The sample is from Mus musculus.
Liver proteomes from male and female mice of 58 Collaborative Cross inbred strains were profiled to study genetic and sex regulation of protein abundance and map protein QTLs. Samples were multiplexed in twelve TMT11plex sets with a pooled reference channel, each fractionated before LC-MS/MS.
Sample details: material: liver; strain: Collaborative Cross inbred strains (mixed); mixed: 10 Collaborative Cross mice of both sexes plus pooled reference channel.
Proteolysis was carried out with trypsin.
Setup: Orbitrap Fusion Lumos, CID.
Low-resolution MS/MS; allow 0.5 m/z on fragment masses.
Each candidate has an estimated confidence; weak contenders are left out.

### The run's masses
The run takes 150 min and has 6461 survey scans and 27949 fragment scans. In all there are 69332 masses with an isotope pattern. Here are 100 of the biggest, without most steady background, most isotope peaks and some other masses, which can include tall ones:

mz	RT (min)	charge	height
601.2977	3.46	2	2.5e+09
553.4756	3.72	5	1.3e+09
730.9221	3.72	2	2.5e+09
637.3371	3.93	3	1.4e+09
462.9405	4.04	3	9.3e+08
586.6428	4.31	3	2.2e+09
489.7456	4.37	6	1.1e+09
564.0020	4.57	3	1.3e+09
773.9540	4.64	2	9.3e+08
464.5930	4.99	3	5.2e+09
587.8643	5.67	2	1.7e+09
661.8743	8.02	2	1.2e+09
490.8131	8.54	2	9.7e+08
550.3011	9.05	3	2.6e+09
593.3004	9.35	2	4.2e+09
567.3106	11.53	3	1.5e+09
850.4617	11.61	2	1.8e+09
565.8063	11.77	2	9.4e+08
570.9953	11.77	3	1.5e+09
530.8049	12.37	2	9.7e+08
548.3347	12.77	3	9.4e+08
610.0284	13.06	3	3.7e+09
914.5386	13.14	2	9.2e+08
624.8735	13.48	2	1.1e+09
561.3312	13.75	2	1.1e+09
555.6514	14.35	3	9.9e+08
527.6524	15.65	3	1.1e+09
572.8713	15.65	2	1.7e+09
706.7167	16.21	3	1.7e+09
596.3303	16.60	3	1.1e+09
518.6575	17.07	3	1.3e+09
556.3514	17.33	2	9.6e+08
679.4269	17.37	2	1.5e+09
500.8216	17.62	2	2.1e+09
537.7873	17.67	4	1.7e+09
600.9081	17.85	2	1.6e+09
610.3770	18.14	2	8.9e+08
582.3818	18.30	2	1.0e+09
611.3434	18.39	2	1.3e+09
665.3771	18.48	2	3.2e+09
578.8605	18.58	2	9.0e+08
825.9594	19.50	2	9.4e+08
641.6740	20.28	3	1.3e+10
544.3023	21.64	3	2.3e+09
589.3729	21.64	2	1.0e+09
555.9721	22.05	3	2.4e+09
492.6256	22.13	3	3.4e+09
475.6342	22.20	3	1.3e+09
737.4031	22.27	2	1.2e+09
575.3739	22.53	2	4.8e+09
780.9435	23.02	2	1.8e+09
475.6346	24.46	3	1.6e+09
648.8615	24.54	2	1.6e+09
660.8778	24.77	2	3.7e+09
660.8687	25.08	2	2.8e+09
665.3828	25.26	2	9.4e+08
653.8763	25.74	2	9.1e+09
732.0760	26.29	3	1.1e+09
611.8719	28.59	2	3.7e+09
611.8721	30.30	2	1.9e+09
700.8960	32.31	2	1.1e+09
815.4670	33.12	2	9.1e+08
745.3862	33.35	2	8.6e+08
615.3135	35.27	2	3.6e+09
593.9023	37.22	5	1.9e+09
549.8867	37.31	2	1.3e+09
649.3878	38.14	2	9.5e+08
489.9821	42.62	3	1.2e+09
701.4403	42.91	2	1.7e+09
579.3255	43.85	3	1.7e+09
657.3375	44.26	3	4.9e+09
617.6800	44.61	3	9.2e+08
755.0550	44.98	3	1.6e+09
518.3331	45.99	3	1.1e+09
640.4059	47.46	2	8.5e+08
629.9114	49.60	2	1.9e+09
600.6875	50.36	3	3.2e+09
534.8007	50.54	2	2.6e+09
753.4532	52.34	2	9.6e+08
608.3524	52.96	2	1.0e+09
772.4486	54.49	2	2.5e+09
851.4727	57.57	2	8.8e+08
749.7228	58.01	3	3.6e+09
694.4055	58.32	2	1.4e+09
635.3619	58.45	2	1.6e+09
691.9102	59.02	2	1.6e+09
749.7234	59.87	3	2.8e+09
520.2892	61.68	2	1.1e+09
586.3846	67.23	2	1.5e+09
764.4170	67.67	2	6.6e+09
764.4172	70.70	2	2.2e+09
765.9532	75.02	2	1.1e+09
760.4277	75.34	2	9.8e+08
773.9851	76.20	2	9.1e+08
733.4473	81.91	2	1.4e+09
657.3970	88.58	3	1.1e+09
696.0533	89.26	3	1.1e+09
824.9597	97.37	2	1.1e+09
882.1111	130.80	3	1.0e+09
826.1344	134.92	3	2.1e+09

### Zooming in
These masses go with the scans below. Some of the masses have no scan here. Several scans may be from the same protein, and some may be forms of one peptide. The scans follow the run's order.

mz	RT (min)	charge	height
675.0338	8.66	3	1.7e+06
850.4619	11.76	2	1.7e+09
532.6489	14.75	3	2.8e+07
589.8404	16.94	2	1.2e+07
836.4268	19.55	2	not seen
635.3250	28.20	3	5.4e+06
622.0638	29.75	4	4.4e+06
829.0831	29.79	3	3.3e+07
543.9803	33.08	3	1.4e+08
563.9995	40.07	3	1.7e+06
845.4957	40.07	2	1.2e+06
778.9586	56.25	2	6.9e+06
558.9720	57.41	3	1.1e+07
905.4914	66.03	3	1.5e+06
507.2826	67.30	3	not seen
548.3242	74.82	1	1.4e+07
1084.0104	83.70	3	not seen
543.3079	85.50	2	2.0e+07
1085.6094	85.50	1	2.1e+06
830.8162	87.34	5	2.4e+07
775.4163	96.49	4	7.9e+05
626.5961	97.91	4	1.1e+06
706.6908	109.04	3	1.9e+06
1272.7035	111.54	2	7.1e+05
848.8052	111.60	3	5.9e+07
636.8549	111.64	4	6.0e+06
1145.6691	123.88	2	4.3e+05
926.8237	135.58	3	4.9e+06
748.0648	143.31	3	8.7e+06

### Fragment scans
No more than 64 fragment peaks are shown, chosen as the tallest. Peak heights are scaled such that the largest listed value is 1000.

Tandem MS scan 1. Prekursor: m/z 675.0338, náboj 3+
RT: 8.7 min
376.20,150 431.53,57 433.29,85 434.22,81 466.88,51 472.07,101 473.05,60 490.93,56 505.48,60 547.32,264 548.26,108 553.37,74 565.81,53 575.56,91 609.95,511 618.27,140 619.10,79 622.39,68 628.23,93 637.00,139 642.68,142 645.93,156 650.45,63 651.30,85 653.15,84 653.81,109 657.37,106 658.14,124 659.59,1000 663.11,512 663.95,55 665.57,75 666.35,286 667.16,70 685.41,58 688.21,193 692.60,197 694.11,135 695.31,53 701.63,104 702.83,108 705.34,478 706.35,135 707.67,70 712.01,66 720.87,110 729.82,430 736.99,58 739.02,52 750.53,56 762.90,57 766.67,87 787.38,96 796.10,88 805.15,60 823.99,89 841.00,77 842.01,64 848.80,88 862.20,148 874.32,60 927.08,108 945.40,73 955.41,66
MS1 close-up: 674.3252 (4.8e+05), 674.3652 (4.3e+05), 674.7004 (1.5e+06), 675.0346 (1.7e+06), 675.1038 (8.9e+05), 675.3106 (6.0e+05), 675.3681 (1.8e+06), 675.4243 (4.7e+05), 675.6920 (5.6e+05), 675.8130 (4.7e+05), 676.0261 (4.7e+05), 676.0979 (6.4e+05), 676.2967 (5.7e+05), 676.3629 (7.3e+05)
Best match: unassigned

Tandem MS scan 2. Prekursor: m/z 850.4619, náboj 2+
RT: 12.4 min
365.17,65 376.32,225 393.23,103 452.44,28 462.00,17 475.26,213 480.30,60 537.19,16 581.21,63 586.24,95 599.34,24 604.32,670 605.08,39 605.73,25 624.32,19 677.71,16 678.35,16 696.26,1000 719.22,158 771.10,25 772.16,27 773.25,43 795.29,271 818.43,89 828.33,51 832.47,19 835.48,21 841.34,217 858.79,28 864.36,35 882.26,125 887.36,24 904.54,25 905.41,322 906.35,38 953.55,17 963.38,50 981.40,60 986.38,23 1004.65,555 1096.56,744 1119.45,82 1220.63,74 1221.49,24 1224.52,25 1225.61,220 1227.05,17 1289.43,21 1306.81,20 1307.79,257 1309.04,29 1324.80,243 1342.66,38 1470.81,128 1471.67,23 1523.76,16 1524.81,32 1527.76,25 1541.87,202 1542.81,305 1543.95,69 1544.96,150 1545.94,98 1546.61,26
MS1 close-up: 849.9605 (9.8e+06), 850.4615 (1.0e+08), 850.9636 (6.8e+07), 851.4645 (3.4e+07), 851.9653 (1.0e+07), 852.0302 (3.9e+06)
Best match: (+229.16)-YSTDVSVDEVK(+229.16)
Confidence: 99%
From: Glutamate dehydrogenase 1, mitochondrial (Glud1, P26443)
Fragment matches:
  696.26 b4
  1096.56 b8
  604.32 y3
  1004.65 y7
  905.41 y6
  795.29 b5
  1307.79 y10
  1324.80 b10
  376.32 y1
  1225.61 b9
  841.34 p-H2O++
  475.26 y2
  719.22 y4
  882.26 b6
  393.23 b1
  586.24 y3-H2O
  818.43 y5
  1119.45 y8
  1220.63 y9
  365.17 a1
  581.21 b3
  480.30 b2
  981.40 b7
  963.38 b7-H2O
  906.35 y6 iso1
  864.36 b6-H2O
  887.36 y6-H2O
  1221.49 y9 iso1
  986.38 y7-H2O
  678.35 b4-H2O

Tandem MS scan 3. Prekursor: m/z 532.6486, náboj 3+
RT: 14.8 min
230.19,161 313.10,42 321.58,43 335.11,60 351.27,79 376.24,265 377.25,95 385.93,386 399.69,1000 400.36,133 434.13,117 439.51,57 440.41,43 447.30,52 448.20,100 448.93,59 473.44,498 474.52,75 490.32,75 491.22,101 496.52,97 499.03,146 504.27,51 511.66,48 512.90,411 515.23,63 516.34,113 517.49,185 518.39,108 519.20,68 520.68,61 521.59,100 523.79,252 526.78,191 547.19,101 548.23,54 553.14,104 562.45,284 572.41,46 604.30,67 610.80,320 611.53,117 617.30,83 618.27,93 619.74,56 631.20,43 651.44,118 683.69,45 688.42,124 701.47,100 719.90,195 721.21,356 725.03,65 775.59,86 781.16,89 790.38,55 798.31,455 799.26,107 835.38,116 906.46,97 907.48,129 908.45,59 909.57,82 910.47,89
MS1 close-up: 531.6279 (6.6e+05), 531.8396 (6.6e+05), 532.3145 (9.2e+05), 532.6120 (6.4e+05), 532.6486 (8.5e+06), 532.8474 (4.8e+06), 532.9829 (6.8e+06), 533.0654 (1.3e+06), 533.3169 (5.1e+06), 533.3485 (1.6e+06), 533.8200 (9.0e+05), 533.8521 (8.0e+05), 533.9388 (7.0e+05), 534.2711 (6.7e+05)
Best match: (+229.16)-RPWEPPLDK(+229.16)
Confidence: 99%
From: 7-alpha-hydroxycholest-4-en-3-one 12-alpha-hydroxylase (Cyp8b1, O88962)
Fragment matches:
  399.69 y5++ or b4++
  798.31 y5 or b4
  385.93 b1
  610.80 b8++
  376.24 y1
  526.78 p-H2O+++
  553.14 b7++
  491.22 y2
  448.20 b5++
  701.47 y4
  496.52 b6++
  377.25 y1 iso1
  351.27 y4++
  604.30 y3
  335.11 b3++

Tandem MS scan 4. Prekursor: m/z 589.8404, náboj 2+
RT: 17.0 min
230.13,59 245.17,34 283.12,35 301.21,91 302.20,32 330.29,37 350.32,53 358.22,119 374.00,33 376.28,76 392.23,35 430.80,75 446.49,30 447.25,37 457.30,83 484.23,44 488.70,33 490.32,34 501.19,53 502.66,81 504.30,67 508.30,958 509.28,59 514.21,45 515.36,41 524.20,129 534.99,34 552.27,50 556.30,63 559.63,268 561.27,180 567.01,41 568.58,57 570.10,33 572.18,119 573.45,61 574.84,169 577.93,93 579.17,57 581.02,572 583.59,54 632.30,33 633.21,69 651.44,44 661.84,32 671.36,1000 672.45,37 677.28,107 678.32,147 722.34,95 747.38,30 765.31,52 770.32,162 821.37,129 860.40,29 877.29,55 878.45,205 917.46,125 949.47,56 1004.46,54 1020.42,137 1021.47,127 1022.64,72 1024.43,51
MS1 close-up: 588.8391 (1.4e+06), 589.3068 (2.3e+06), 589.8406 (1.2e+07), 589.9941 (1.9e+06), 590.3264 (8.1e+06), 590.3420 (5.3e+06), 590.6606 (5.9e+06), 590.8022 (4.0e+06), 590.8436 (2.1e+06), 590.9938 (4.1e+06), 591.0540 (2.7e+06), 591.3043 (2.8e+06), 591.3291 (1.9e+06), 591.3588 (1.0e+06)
Best match: (+229.16)-QVVDVFSR
Confidence: 99%
From: N-acetyltransferase 8 (Nat8, Q9JIY7)
Fragment matches:
  671.36 b4
  508.30 y4
  581.02 p-H2O++
  770.32 b5
  821.37 y7
  917.46 b6
  358.22 b1
  722.34 y6
  457.30 b2
  556.30 b3
  509.28 y4 iso1
  1004.46 b7
  672.45 b4 iso1
  330.29 a1
  392.23 y3-NH3
  490.32 y4-H2O
  245.17 y2-NH3

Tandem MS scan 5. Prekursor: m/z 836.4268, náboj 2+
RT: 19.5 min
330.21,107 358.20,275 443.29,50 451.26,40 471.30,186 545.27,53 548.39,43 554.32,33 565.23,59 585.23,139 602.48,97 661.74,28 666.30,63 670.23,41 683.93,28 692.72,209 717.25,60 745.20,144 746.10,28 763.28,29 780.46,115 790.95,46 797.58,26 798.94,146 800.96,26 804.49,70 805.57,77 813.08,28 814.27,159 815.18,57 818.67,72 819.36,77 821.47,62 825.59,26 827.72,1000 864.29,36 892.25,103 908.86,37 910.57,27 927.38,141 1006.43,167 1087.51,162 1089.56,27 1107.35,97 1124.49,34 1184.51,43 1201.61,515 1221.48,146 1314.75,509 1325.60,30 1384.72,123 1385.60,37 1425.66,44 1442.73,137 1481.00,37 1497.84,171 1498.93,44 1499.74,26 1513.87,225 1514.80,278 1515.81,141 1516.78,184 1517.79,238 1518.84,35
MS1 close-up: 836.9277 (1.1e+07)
Best match: (+229.16)-QINC(+57.02)FNTNYLR
Confidence: 99%
From: Extracellular matrix protein 1 (Ecm1, Q61508)
Fragment matches:
  827.72 p-H2O++
  1201.61 y9
  1314.75 y10
  358.20 b1
  471.30 b2
  1497.84 b10
  1006.43 b6
  1087.51 y8
  1221.48 b8
  745.20 b4
  927.38 y7
  585.23 b3
  1384.72 b9
  780.46 y6
  330.21 a1
  892.25 b5
  1107.35 b7
  666.30 y5
  717.25 a4
  565.23 y4
  443.29 a2
  1498.93 b10 iso1
  548.39 y4-NH3
  1184.51 y9-NH3
  451.26 y3
  1385.60 b9 iso1
  763.28 y6-NH3
  746.10 b4 iso1
  910.57 y7-NH3
  1089.56 b7-H2O

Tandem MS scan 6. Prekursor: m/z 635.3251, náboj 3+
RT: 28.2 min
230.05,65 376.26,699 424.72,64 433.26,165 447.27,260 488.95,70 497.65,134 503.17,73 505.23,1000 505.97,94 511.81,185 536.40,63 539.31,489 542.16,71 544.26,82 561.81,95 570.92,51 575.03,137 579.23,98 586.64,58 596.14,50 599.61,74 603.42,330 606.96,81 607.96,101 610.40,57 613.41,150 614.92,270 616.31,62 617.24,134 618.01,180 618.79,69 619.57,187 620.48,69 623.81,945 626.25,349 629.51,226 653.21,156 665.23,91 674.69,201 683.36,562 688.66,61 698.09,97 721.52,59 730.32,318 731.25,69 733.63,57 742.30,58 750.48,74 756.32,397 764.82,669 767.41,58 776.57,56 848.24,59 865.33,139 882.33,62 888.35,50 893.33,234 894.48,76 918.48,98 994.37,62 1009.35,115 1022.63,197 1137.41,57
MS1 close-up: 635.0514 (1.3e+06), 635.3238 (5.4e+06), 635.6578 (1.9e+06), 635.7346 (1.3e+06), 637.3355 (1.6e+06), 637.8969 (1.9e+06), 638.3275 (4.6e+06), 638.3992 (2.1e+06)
Best match: (+229.16)-SLNWYEDNNYK(+229.16)
Confidence: 99%
From: Phospholipid-transporting ATPase ABCA1 (Abca1, P41233)
Fragment matches:
  376.26 y1
  764.82 b10++
  683.36 b9++
  539.31 y2
  626.25 b8++
  730.32 b4
  447.27 b5++
  893.33 b5
  629.51 p-H2O+++
  1022.63 b6
  511.81 b6++
  653.21 y3
  865.33 y5-NH3 or a5
  617.24 b8-H2O++
  544.26 b3
  894.48 b5 iso1
  731.25 b4 iso1
  882.33 y5
  767.41 y4
  1137.41 b7

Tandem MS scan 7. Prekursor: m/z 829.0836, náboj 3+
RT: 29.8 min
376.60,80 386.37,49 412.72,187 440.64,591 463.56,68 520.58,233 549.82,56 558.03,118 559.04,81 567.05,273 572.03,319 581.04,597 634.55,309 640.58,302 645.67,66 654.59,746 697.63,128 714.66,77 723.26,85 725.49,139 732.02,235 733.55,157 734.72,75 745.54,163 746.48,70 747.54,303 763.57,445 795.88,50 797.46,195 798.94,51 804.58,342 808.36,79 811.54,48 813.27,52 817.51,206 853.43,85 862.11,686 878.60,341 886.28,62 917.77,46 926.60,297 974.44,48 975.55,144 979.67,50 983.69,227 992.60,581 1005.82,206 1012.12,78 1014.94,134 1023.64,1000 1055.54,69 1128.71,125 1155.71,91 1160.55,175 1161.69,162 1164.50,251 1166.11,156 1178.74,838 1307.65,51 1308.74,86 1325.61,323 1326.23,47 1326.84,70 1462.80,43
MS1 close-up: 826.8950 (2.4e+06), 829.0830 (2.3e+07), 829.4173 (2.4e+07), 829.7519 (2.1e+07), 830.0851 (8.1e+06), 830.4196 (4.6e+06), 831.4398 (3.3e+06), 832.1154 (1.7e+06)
Best match: (+229.16)-PIPC(+57.02)QPTHFWNDENGSK(+229.16)
Confidence: 99%
From: Acetoacetyl-CoA synthetase (Aacs, Q9D2R0)
Fragment matches:
  1023.64 y15++ or b7
  1178.74 y8
  654.59 b9++
  862.11 b12++
  581.04 b8++
  992.60 y7
  763.57 y5
  804.58 b11++
  878.60 y6
  572.03 b8-H2O++
  634.55 y4
  747.54 b10++
  926.60 b13++
  732.02 y10++
  520.58 y3
  983.69 b14++
  745.54 y5-H2O
  697.63 b4
  1308.74 y9-NH3
  376.60 y1
  1012.12 b15++
  1055.54 b16++
  463.56 y2
  645.67 b9-H2O++
  886.28 y13-H2O++
  917.77 b13-H2O++
  1462.80 y10

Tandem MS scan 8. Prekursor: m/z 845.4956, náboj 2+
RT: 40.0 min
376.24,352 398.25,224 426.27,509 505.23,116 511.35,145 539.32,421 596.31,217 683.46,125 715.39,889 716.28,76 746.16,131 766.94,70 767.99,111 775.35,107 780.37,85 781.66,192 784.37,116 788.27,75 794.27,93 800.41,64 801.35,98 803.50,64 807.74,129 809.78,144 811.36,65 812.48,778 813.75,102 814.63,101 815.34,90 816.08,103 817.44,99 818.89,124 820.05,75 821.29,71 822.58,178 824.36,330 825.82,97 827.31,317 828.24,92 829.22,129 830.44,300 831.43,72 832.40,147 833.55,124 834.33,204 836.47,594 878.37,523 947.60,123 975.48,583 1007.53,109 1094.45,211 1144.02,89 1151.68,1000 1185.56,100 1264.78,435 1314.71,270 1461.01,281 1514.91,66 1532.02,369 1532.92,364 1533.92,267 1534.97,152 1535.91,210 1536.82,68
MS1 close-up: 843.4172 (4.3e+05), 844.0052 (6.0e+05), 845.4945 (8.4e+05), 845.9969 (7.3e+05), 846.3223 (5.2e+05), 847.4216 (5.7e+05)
Best match: (+229.16)-PVIGSEYPLEK(+229.16)
Confidence: 99%
From: Quinone oxidoreductase (Cryz, P47199)
Fragment matches:
  1151.68 y8
  715.39 y4
  812.48 b6
  836.47 p-H2O++
  975.48 b7
  878.37 y5
  426.27 b2
  1264.78 y9
  539.32 b3
  376.24 y1
  1314.71 b10
  398.25 a2
  596.31 b4
  1094.45 y7
  511.35 a3
  683.46 b5
  505.23 y2
  1007.53 y6
  1185.56 b9
  716.28 y4 iso1

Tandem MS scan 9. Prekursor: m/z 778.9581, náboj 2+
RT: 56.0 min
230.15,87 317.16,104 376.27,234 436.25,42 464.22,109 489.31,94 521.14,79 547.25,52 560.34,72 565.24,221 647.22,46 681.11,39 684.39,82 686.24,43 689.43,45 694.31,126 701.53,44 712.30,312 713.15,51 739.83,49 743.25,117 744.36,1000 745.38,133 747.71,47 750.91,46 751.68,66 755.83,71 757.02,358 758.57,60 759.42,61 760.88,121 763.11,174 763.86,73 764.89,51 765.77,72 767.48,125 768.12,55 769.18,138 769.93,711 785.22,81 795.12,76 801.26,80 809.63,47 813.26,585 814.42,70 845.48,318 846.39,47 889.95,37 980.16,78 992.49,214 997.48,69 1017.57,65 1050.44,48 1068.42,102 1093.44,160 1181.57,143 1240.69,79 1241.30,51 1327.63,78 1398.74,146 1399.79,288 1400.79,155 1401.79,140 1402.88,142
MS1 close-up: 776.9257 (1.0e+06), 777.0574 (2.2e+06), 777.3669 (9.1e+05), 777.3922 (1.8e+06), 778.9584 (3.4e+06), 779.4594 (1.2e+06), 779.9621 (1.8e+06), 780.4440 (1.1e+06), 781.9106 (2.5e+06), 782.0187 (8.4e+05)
Best match: (+229.16)-SFTFTPSALK(+229.16)
Confidence: 99%
From: 7-alpha-hydroxycholest-4-en-3-one 12-alpha-hydroxylase (Cyp8b1, O88962)
Fragment matches:
  744.36 y5
  769.93 p-H2O++
  813.26 b5
  845.48 y6
  712.30 b4
  376.27 y1
  565.24 b3
  992.49 y7
  1093.44 y8
  1181.57 b9
  745.38 y5 iso1
  694.31 b4-H2O
  464.22 b2
  317.16 b1
  1068.42 b8
  489.31 y2
  684.39 a4
  1240.69 y9
  560.34 y3
  814.42 b5 iso1
  997.48 b7
  713.15 b4 iso1
  1050.44 b8-H2O
  846.39 y6 iso1
  647.22 y4
  436.25 a2

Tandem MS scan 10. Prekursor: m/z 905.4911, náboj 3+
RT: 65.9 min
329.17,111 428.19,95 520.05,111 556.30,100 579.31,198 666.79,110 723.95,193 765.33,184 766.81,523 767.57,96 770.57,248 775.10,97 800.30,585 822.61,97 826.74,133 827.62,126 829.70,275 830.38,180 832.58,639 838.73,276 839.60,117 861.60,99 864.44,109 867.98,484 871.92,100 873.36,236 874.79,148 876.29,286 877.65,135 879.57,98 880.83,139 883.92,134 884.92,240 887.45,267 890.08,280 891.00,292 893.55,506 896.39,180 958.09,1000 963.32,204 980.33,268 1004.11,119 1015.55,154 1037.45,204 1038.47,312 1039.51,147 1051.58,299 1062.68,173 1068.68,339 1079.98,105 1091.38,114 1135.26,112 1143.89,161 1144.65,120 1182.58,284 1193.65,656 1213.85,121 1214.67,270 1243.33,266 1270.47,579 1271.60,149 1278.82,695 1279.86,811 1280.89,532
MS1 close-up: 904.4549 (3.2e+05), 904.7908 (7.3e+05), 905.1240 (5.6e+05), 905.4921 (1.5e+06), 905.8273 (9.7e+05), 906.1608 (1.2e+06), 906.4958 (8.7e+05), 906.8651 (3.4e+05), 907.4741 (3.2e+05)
Best match: (+229.16)-VVQEDYVLK(+229.16)MASGQEYQIR
Confidence: 99%
From: 7-alpha-hydroxycholest-4-en-3-one 12-alpha-hydroxylase (Cyp8b1, O88962)
Fragment matches:
  958.09 y14++
  1193.65 y18++
  832.58 b10++
  800.30 b5
  1270.47 b18++
  766.81 b9++
  893.55 y7
  867.98 b11++
  1068.68 b15++
  1051.58 y9
  1182.58 y10
  980.33 y8
  770.57 y11++
  963.32 b6 or y8-NH3
  579.31 y4
  1062.68 b7
  1015.55 y15++
  1004.11 b14++
  329.17 b1
  1079.98 y16++
  556.30 b3
  428.19 b2

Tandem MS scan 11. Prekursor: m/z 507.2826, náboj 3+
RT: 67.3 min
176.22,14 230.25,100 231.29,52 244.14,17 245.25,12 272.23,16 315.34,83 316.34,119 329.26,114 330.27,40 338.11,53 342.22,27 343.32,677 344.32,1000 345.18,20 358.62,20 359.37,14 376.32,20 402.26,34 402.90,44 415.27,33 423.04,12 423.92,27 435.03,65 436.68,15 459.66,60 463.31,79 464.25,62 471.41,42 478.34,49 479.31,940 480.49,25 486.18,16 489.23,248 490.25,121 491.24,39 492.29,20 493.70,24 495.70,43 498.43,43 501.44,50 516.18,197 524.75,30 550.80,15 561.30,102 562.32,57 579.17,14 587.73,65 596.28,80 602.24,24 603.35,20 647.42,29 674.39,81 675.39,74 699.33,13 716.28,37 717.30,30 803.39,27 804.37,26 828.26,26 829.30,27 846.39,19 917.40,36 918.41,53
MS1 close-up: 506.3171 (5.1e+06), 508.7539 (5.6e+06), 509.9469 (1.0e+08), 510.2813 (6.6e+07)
Best match: (+229.16)-LAFIENLC(+57.02)GPR via the M+1 peak
Confidence: 95%
From: Extracellular matrix protein 1 (Ecm1, Q61508)
Fragment matches:
  479.31 y8++
  343.32 b1
  489.23 y4
  516.18 b7++
  329.26 y3
  561.30 b3
  315.34 a1
  674.39 b4
  716.28 y6
  917.40 b6
  402.26 b5++
  803.39 b5
  602.24 y5

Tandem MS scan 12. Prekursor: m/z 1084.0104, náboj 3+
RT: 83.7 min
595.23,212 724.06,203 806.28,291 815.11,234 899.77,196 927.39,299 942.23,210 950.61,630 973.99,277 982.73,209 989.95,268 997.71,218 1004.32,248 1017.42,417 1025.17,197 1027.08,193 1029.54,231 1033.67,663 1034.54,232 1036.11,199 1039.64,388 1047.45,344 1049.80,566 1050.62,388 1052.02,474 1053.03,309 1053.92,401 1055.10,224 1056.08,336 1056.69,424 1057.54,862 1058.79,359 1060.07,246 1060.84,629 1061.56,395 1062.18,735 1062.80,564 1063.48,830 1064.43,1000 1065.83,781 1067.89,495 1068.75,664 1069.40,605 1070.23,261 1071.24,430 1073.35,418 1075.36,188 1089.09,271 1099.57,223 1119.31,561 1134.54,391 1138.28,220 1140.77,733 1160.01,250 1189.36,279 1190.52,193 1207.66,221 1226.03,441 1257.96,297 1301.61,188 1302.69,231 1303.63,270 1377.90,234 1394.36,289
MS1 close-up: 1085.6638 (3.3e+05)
Best match: no reliable match

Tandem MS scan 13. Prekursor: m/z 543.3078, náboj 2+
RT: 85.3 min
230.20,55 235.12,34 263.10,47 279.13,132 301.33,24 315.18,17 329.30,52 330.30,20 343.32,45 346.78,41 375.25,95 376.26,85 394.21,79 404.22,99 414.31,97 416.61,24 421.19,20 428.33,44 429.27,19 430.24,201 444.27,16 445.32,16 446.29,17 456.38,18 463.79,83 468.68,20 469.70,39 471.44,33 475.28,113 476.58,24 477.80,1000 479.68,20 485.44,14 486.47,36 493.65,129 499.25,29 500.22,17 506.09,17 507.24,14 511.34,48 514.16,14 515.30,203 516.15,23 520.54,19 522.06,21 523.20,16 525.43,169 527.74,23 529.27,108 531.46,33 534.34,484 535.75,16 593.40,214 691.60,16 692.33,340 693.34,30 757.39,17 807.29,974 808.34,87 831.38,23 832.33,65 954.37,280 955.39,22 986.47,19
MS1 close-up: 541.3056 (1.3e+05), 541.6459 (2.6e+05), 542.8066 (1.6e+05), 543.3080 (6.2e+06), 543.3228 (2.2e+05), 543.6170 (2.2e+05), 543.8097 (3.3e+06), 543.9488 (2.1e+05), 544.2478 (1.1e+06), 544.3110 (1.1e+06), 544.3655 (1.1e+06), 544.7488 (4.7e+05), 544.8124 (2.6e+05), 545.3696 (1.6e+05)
Best match: (+229.16)-VTYVDFL
Confidence: 99%
From: Glutathione S-transferase Mu 1 (Gstm1, P10649) (or a close relative)
Fragment matches:
  807.29 b5
  534.34 p-H2O++
  692.33 b4
  954.37 b6
  593.40 b3
  430.24 b2
  279.13 y2
  475.28 y4-H2O
  808.34 b5 iso1
  394.21 y3
  329.30 b1
  693.34 b4 iso1
  301.33 a1
  955.39 b6 iso1

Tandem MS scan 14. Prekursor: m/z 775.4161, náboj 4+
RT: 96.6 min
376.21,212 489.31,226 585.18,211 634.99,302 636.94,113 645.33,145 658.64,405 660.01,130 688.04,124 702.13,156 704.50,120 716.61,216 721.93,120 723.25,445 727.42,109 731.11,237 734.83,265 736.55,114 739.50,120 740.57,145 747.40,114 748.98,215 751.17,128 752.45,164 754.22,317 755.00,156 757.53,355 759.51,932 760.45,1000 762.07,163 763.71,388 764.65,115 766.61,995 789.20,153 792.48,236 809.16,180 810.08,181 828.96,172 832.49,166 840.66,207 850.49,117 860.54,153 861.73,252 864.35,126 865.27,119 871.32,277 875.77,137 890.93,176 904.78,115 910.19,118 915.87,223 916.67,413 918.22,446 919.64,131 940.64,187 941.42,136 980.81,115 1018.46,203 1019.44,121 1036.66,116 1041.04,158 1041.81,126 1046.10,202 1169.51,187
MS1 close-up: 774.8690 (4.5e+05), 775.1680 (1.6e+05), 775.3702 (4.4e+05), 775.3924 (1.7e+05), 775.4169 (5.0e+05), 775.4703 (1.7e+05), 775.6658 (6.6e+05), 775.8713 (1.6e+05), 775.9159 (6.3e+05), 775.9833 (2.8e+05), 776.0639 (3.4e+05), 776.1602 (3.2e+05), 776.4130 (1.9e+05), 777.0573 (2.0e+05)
Best match: (+229.16)-VALFPYLSVHM(+15.99)DPDIHPEPTAFK(+229.16)
Confidence: 90%
From: 7-alpha-hydroxycholest-4-en-3-one 12-alpha-hydroxylase (Cyp8b1, O88962)
Fragment matches:
  757.53 b5
  634.99 y9++
  792.48 y5
  915.87 b14++
  376.21 y1
  1018.46 y7
  940.64 y14++
  810.08 b12++
  752.45 b11++
  1041.04 b16++
  1019.44 y7 iso1
  739.50 b5-H2O

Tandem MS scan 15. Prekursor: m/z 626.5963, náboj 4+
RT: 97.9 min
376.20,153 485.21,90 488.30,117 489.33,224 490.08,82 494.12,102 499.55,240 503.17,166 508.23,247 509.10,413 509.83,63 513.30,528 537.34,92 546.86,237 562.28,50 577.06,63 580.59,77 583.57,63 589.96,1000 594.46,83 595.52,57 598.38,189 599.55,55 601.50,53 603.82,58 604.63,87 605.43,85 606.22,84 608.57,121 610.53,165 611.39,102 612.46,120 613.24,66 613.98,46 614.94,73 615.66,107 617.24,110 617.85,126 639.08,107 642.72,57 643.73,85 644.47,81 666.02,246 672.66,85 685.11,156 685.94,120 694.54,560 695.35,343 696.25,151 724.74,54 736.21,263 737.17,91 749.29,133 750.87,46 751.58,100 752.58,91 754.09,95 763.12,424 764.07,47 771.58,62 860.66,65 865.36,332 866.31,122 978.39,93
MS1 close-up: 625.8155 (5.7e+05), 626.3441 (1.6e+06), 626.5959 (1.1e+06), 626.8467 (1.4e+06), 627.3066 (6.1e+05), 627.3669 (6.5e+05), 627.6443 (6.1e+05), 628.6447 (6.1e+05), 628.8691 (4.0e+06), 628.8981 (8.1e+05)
Best match: no confident match

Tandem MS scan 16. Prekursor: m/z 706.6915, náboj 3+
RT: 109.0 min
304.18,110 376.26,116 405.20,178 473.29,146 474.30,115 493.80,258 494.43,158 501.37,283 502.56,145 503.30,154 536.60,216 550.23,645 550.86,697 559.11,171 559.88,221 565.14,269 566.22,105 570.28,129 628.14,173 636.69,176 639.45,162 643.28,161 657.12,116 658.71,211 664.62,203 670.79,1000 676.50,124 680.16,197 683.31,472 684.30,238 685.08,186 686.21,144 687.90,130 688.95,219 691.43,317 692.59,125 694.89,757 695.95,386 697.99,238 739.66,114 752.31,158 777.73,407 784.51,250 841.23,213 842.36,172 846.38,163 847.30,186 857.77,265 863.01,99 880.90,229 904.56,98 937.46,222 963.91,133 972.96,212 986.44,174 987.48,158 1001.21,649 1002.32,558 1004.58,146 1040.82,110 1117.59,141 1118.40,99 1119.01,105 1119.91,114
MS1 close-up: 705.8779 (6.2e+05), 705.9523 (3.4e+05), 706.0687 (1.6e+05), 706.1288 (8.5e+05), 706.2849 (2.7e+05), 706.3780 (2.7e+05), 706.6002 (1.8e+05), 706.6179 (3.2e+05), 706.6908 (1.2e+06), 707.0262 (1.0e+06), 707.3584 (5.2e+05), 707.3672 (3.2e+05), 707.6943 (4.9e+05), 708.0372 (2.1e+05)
Best match: (+229.16)-INLIYGTIC(+57.02)EFC(+57.02)TER
Confidence: 99%
From: MOB kinase activator 3B (Mob3b, Q8VE04)
Fragment matches:
  694.89 b10-H2O++
  1001.21 y7
  550.23 b8-H2O++
  683.31 b4
  777.73 b11++
  501.37 y7++
  565.14 y4
  684.30 b4 iso1
  841.23 y6
  405.20 y3
  636.69 y10++
  846.38 b5
  639.45 b9++
  1004.58 b7
  1117.59 b8
  570.28 b3
  304.18 y2
  566.22 y4 iso1
  1118.40 b8 iso1

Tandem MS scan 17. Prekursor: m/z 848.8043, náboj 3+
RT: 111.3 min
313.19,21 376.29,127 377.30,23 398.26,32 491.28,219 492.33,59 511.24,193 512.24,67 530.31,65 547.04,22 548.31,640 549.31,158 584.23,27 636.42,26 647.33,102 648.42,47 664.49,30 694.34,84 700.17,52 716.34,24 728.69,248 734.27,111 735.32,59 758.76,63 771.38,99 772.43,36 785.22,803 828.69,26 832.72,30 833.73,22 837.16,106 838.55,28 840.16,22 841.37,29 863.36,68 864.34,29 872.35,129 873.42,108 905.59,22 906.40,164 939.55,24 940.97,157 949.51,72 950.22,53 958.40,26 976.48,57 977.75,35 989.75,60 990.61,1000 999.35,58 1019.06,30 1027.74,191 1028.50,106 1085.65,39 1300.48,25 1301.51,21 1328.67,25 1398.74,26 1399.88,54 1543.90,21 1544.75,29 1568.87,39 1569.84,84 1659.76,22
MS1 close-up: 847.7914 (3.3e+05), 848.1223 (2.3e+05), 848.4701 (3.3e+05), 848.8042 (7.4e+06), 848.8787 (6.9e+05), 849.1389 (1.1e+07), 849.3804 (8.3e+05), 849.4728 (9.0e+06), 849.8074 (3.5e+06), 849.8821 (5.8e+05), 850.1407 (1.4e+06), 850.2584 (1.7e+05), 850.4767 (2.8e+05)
Best match: (+229.16)-PALPYTPGSDVAGIIESVGDK(+229.16)
Confidence: 99%
From: Quinone oxidoreductase (Cryz, P47199)
Fragment matches:
  785.22 b14++
  548.31 y3
  728.69 b13++
  491.28 y2
  511.24 b3
  1027.74 b19++
  906.40 b16++
  549.31 y3 iso1
  940.97 b17-H2O++ or b17-NH3++
  872.35 b6
  376.29 y1
  734.27 y5
  837.16 y15++
  647.33 y4
  771.38 b5
  949.51 b17++
  863.36 y6
  512.24 b3 iso1
  530.31 y3-H2O
  492.33 y2 iso1
  735.32 y5 iso1
  976.48 y7
  648.42 y4 iso1
  1568.87 b14
  772.43 b5 iso1
  398.26 b2
  664.49 b11++
  864.34 y6 iso1
  841.37 b15++
  1398.74 b12
  958.40 y7-H2O
  377.30 y1 iso1

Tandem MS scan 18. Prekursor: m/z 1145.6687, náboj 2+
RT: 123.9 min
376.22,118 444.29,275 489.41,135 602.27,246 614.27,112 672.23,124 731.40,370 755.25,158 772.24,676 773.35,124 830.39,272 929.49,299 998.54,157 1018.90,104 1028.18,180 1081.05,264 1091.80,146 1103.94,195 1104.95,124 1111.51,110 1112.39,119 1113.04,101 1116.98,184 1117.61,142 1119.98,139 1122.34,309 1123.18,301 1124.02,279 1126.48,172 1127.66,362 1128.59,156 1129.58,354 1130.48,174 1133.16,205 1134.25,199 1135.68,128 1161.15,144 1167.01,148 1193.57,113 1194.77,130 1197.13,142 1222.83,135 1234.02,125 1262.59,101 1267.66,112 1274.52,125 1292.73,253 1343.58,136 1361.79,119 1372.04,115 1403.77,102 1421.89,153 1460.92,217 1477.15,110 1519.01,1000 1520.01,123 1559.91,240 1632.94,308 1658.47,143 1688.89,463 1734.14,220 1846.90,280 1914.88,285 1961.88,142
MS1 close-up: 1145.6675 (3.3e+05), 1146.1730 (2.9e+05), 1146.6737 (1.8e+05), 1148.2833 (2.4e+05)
Best match: (+229.16)-VDLTNPEYTVVVEIIK(+229.16)
Confidence: 99%
From: THUMP domain-containing protein 1 (Thumpd1, Q99J36)
Fragment matches:
  1519.01 y11
  772.24 b5
  1688.89 b13
  731.40 y4
  1129.58 y8
  1632.94 y12
  929.49 y6
  1914.88 b15
  1846.90 y14
  444.29 b2
  830.39 y5
  1292.73 y9
  602.27 y3
  1559.91 b12
  1734.14 y13
  1460.92 b11
  1130.48 y8 iso1
  755.25 b5-NH3
  998.54 b7
  1421.89 y10
  1961.88 y15
  1343.58 b10-H2O
  489.41 y2
  773.35 b5 iso1
  1520.01 y11 iso1
  1361.79 b10
  376.22 y1
  1403.77 y10-H2O
  1262.59 b9

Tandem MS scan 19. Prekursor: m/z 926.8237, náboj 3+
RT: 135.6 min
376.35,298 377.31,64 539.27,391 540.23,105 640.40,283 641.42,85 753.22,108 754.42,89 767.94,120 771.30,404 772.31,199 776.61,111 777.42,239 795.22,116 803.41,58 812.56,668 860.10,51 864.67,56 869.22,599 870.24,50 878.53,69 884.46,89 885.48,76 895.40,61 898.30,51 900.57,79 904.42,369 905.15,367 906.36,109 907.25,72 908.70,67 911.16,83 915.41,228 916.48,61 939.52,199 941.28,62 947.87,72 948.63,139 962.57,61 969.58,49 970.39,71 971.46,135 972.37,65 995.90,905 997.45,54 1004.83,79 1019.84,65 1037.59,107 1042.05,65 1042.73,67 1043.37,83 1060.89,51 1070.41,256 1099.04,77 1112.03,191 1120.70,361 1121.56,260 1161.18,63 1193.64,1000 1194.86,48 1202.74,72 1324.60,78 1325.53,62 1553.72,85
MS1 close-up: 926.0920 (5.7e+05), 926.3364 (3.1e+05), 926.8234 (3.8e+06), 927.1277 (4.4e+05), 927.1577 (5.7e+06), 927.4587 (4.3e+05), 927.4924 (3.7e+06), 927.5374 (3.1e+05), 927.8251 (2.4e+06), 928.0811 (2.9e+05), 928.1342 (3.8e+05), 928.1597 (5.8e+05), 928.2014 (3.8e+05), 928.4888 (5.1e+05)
Against scan 2, this peptide measures about 1078.54 Da heavier. Recurring here: scan 2's b5, b10 and y1. Moved by the same mass: scan 2's y2 to 1553.72 (y11 here).
Best match: (+229.16)-YSTDVSVDEVK(+100.02)ALASLMTYK(+229.16)
Confidence: 85%
Alternative assignments: other (confidence 15%)
From: Glutamate dehydrogenase 1, mitochondrial (Glud1, P26443)
Fragment matches:
  1193.64 y19++
  995.90 b16-H2O++ or b16-NH3++
  812.56 b12++
  869.22 b13++
  771.30 y4
  539.27 y2
  904.42 b14++
  1120.70 b18++
  376.35 y1
  640.40 y3
  1070.41 b17++
  772.31 y4 iso1
  1112.03 b18-NH3++ or b18-H2O++
  971.46 y6
  767.94 b11-H2O++
  795.22 b5
  753.22 y4-H2O
  540.23 y2 iso1
  884.46 y5
  641.42 y3 iso1
  1553.72 y11
  1324.60 b10
  947.87 b15++
  972.37 y6 iso1
  1042.05 y16++
  377.31 y1 iso1
  1325.53 b10 iso1
  895.40 b14-H2O++
  803.41 b12-H2O++

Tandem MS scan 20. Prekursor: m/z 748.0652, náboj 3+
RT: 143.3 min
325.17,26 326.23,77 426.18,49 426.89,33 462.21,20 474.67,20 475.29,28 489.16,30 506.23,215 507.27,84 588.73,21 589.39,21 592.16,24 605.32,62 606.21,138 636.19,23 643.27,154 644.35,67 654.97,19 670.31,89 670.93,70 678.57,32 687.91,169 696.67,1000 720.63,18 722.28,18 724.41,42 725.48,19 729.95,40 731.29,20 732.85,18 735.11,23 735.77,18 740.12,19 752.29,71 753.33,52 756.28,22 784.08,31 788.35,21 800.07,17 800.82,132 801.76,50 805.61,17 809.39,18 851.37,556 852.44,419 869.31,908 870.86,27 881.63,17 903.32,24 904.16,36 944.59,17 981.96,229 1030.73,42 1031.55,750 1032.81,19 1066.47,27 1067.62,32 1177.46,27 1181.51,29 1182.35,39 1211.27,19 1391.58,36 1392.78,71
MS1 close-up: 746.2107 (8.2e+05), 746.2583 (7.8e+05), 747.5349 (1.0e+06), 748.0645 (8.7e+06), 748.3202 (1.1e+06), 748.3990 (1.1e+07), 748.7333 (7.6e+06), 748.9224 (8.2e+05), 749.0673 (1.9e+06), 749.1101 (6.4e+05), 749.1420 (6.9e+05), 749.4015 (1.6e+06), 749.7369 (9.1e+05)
Best match: (+229.16)-EVFFVPLDYFLHPQVY
Confidence: 99%
From: Peroxisomal coenzyme A diphosphatase NUDT7 (Nudt7, Q99P30)
Fragment matches:
  696.67 y11++
  869.31 b12++
  1031.55 b15++
  851.37 b5
  981.96 b14++
  506.23 y4
  643.27 y5
  800.82 b11++
  670.31 b9++
  507.27 y4 iso1
  752.29 b4
  644.35 y5 iso1
  605.32 b3
  724.41 a4
  1391.58 y11
  489.16 y4-NH3
  1181.51 y9
  1066.47 y8
  903.32 y7
  756.28 y6
  588.73 b8++

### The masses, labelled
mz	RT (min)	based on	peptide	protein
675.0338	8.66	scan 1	not assigned	-
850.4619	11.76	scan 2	(+229.16)-YSTDVSVDEVK(+229.16)	Glud1
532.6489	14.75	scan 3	(+229.16)-RPWEPPLDK(+229.16)	Cyp8b1
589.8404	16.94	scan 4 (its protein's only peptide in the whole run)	(+229.16)-QVVDVFSR	Nat8 (rests on one peptide)
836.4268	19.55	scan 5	(+229.16)-QINC(+57.02)FNTNYLR	Ecm1
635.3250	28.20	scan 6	(+229.16)-SLNWYEDNNYK(+229.16)	Abca1
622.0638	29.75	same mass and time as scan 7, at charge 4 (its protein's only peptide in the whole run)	(+229.16)-PIPC(+57.02)QPTHFWNDENGSK(+229.16)	Aacs (rests on one peptide)
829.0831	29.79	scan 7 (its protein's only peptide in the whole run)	(+229.16)-PIPC(+57.02)QPTHFWNDENGSK(+229.16)	Aacs (rests on one peptide)
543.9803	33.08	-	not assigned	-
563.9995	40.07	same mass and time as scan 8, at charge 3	(+229.16)-PVIGSEYPLEK(+229.16)	Cryz
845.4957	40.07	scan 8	(+229.16)-PVIGSEYPLEK(+229.16)	Cryz
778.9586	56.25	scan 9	(+229.16)-SFTFTPSALK(+229.16)	Cyp8b1
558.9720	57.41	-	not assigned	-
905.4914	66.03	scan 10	(+229.16)-VVQEDYVLK(+229.16)MASGQEYQIR	Cyp8b1
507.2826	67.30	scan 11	(+229.16)-LAFIENLC(+57.02)GPR via the M+1 peak	Ecm1
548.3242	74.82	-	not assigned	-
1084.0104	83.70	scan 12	not assigned	-
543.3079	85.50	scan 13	(+229.16)-VTYVDFL	Gstm1 (or a close relative)
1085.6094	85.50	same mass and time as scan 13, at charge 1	(+229.16)-VTYVDFL	Gstm1 (or a close relative)
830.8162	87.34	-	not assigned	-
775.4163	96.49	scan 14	(+229.16)-VALFPYLSVHM(+15.99)DPDIHPEPTAFK(+229.16)	Cyp8b1
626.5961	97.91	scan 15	not assigned	-
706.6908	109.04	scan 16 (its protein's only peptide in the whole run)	(+229.16)-INLIYGTIC(+57.02)EFC(+57.02)TER	Mob3b (rests on one peptide)
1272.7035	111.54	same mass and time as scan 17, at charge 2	(+229.16)-PALPYTPGSDVAGIIESVGDK(+229.16)	Cryz
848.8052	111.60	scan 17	(+229.16)-PALPYTPGSDVAGIIESVGDK(+229.16)	Cryz
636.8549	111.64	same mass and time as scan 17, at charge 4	(+229.16)-PALPYTPGSDVAGIIESVGDK(+229.16)	Cryz
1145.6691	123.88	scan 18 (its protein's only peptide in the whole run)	(+229.16)-VDLTNPEYTVVVEIIK(+229.16)	Thumpd1 (rests on one peptide)
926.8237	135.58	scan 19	(+229.16)-YSTDVSVDEVK(+100.02)ALASLMTYK(+229.16)	Glud1
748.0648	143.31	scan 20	(+229.16)-EVFFVPLDYFLHPQVY	Nudt7

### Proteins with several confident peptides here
- Scans 2 and 19: 2 peptides of Glutamate dehydrogenase 1, mitochondrial (Glud1, P26443). These scans cover residues 152-171 of its 558 residues.
- Scans 3, 9, 10 and 14: 4 peptides of 7-alpha-hydroxycholest-4-en-3-one 12-alpha-hydroxylase (Cyp8b1, O88962). These scans cover residues 28-36, 325-334, 358-376 and 381-403 of its 500 residues.
- Scans 5 and 11: 2 peptides of Extracellular matrix protein 1 (Ecm1, Q61508). These scans cover residues 485-495 and 514-524 of its 559 residues.
- Scans 8 and 17: 2 peptides of Quinone oxidoreductase (Cryz, P47199). These scans cover residues 63-83 and 299-309 of its 331 residues.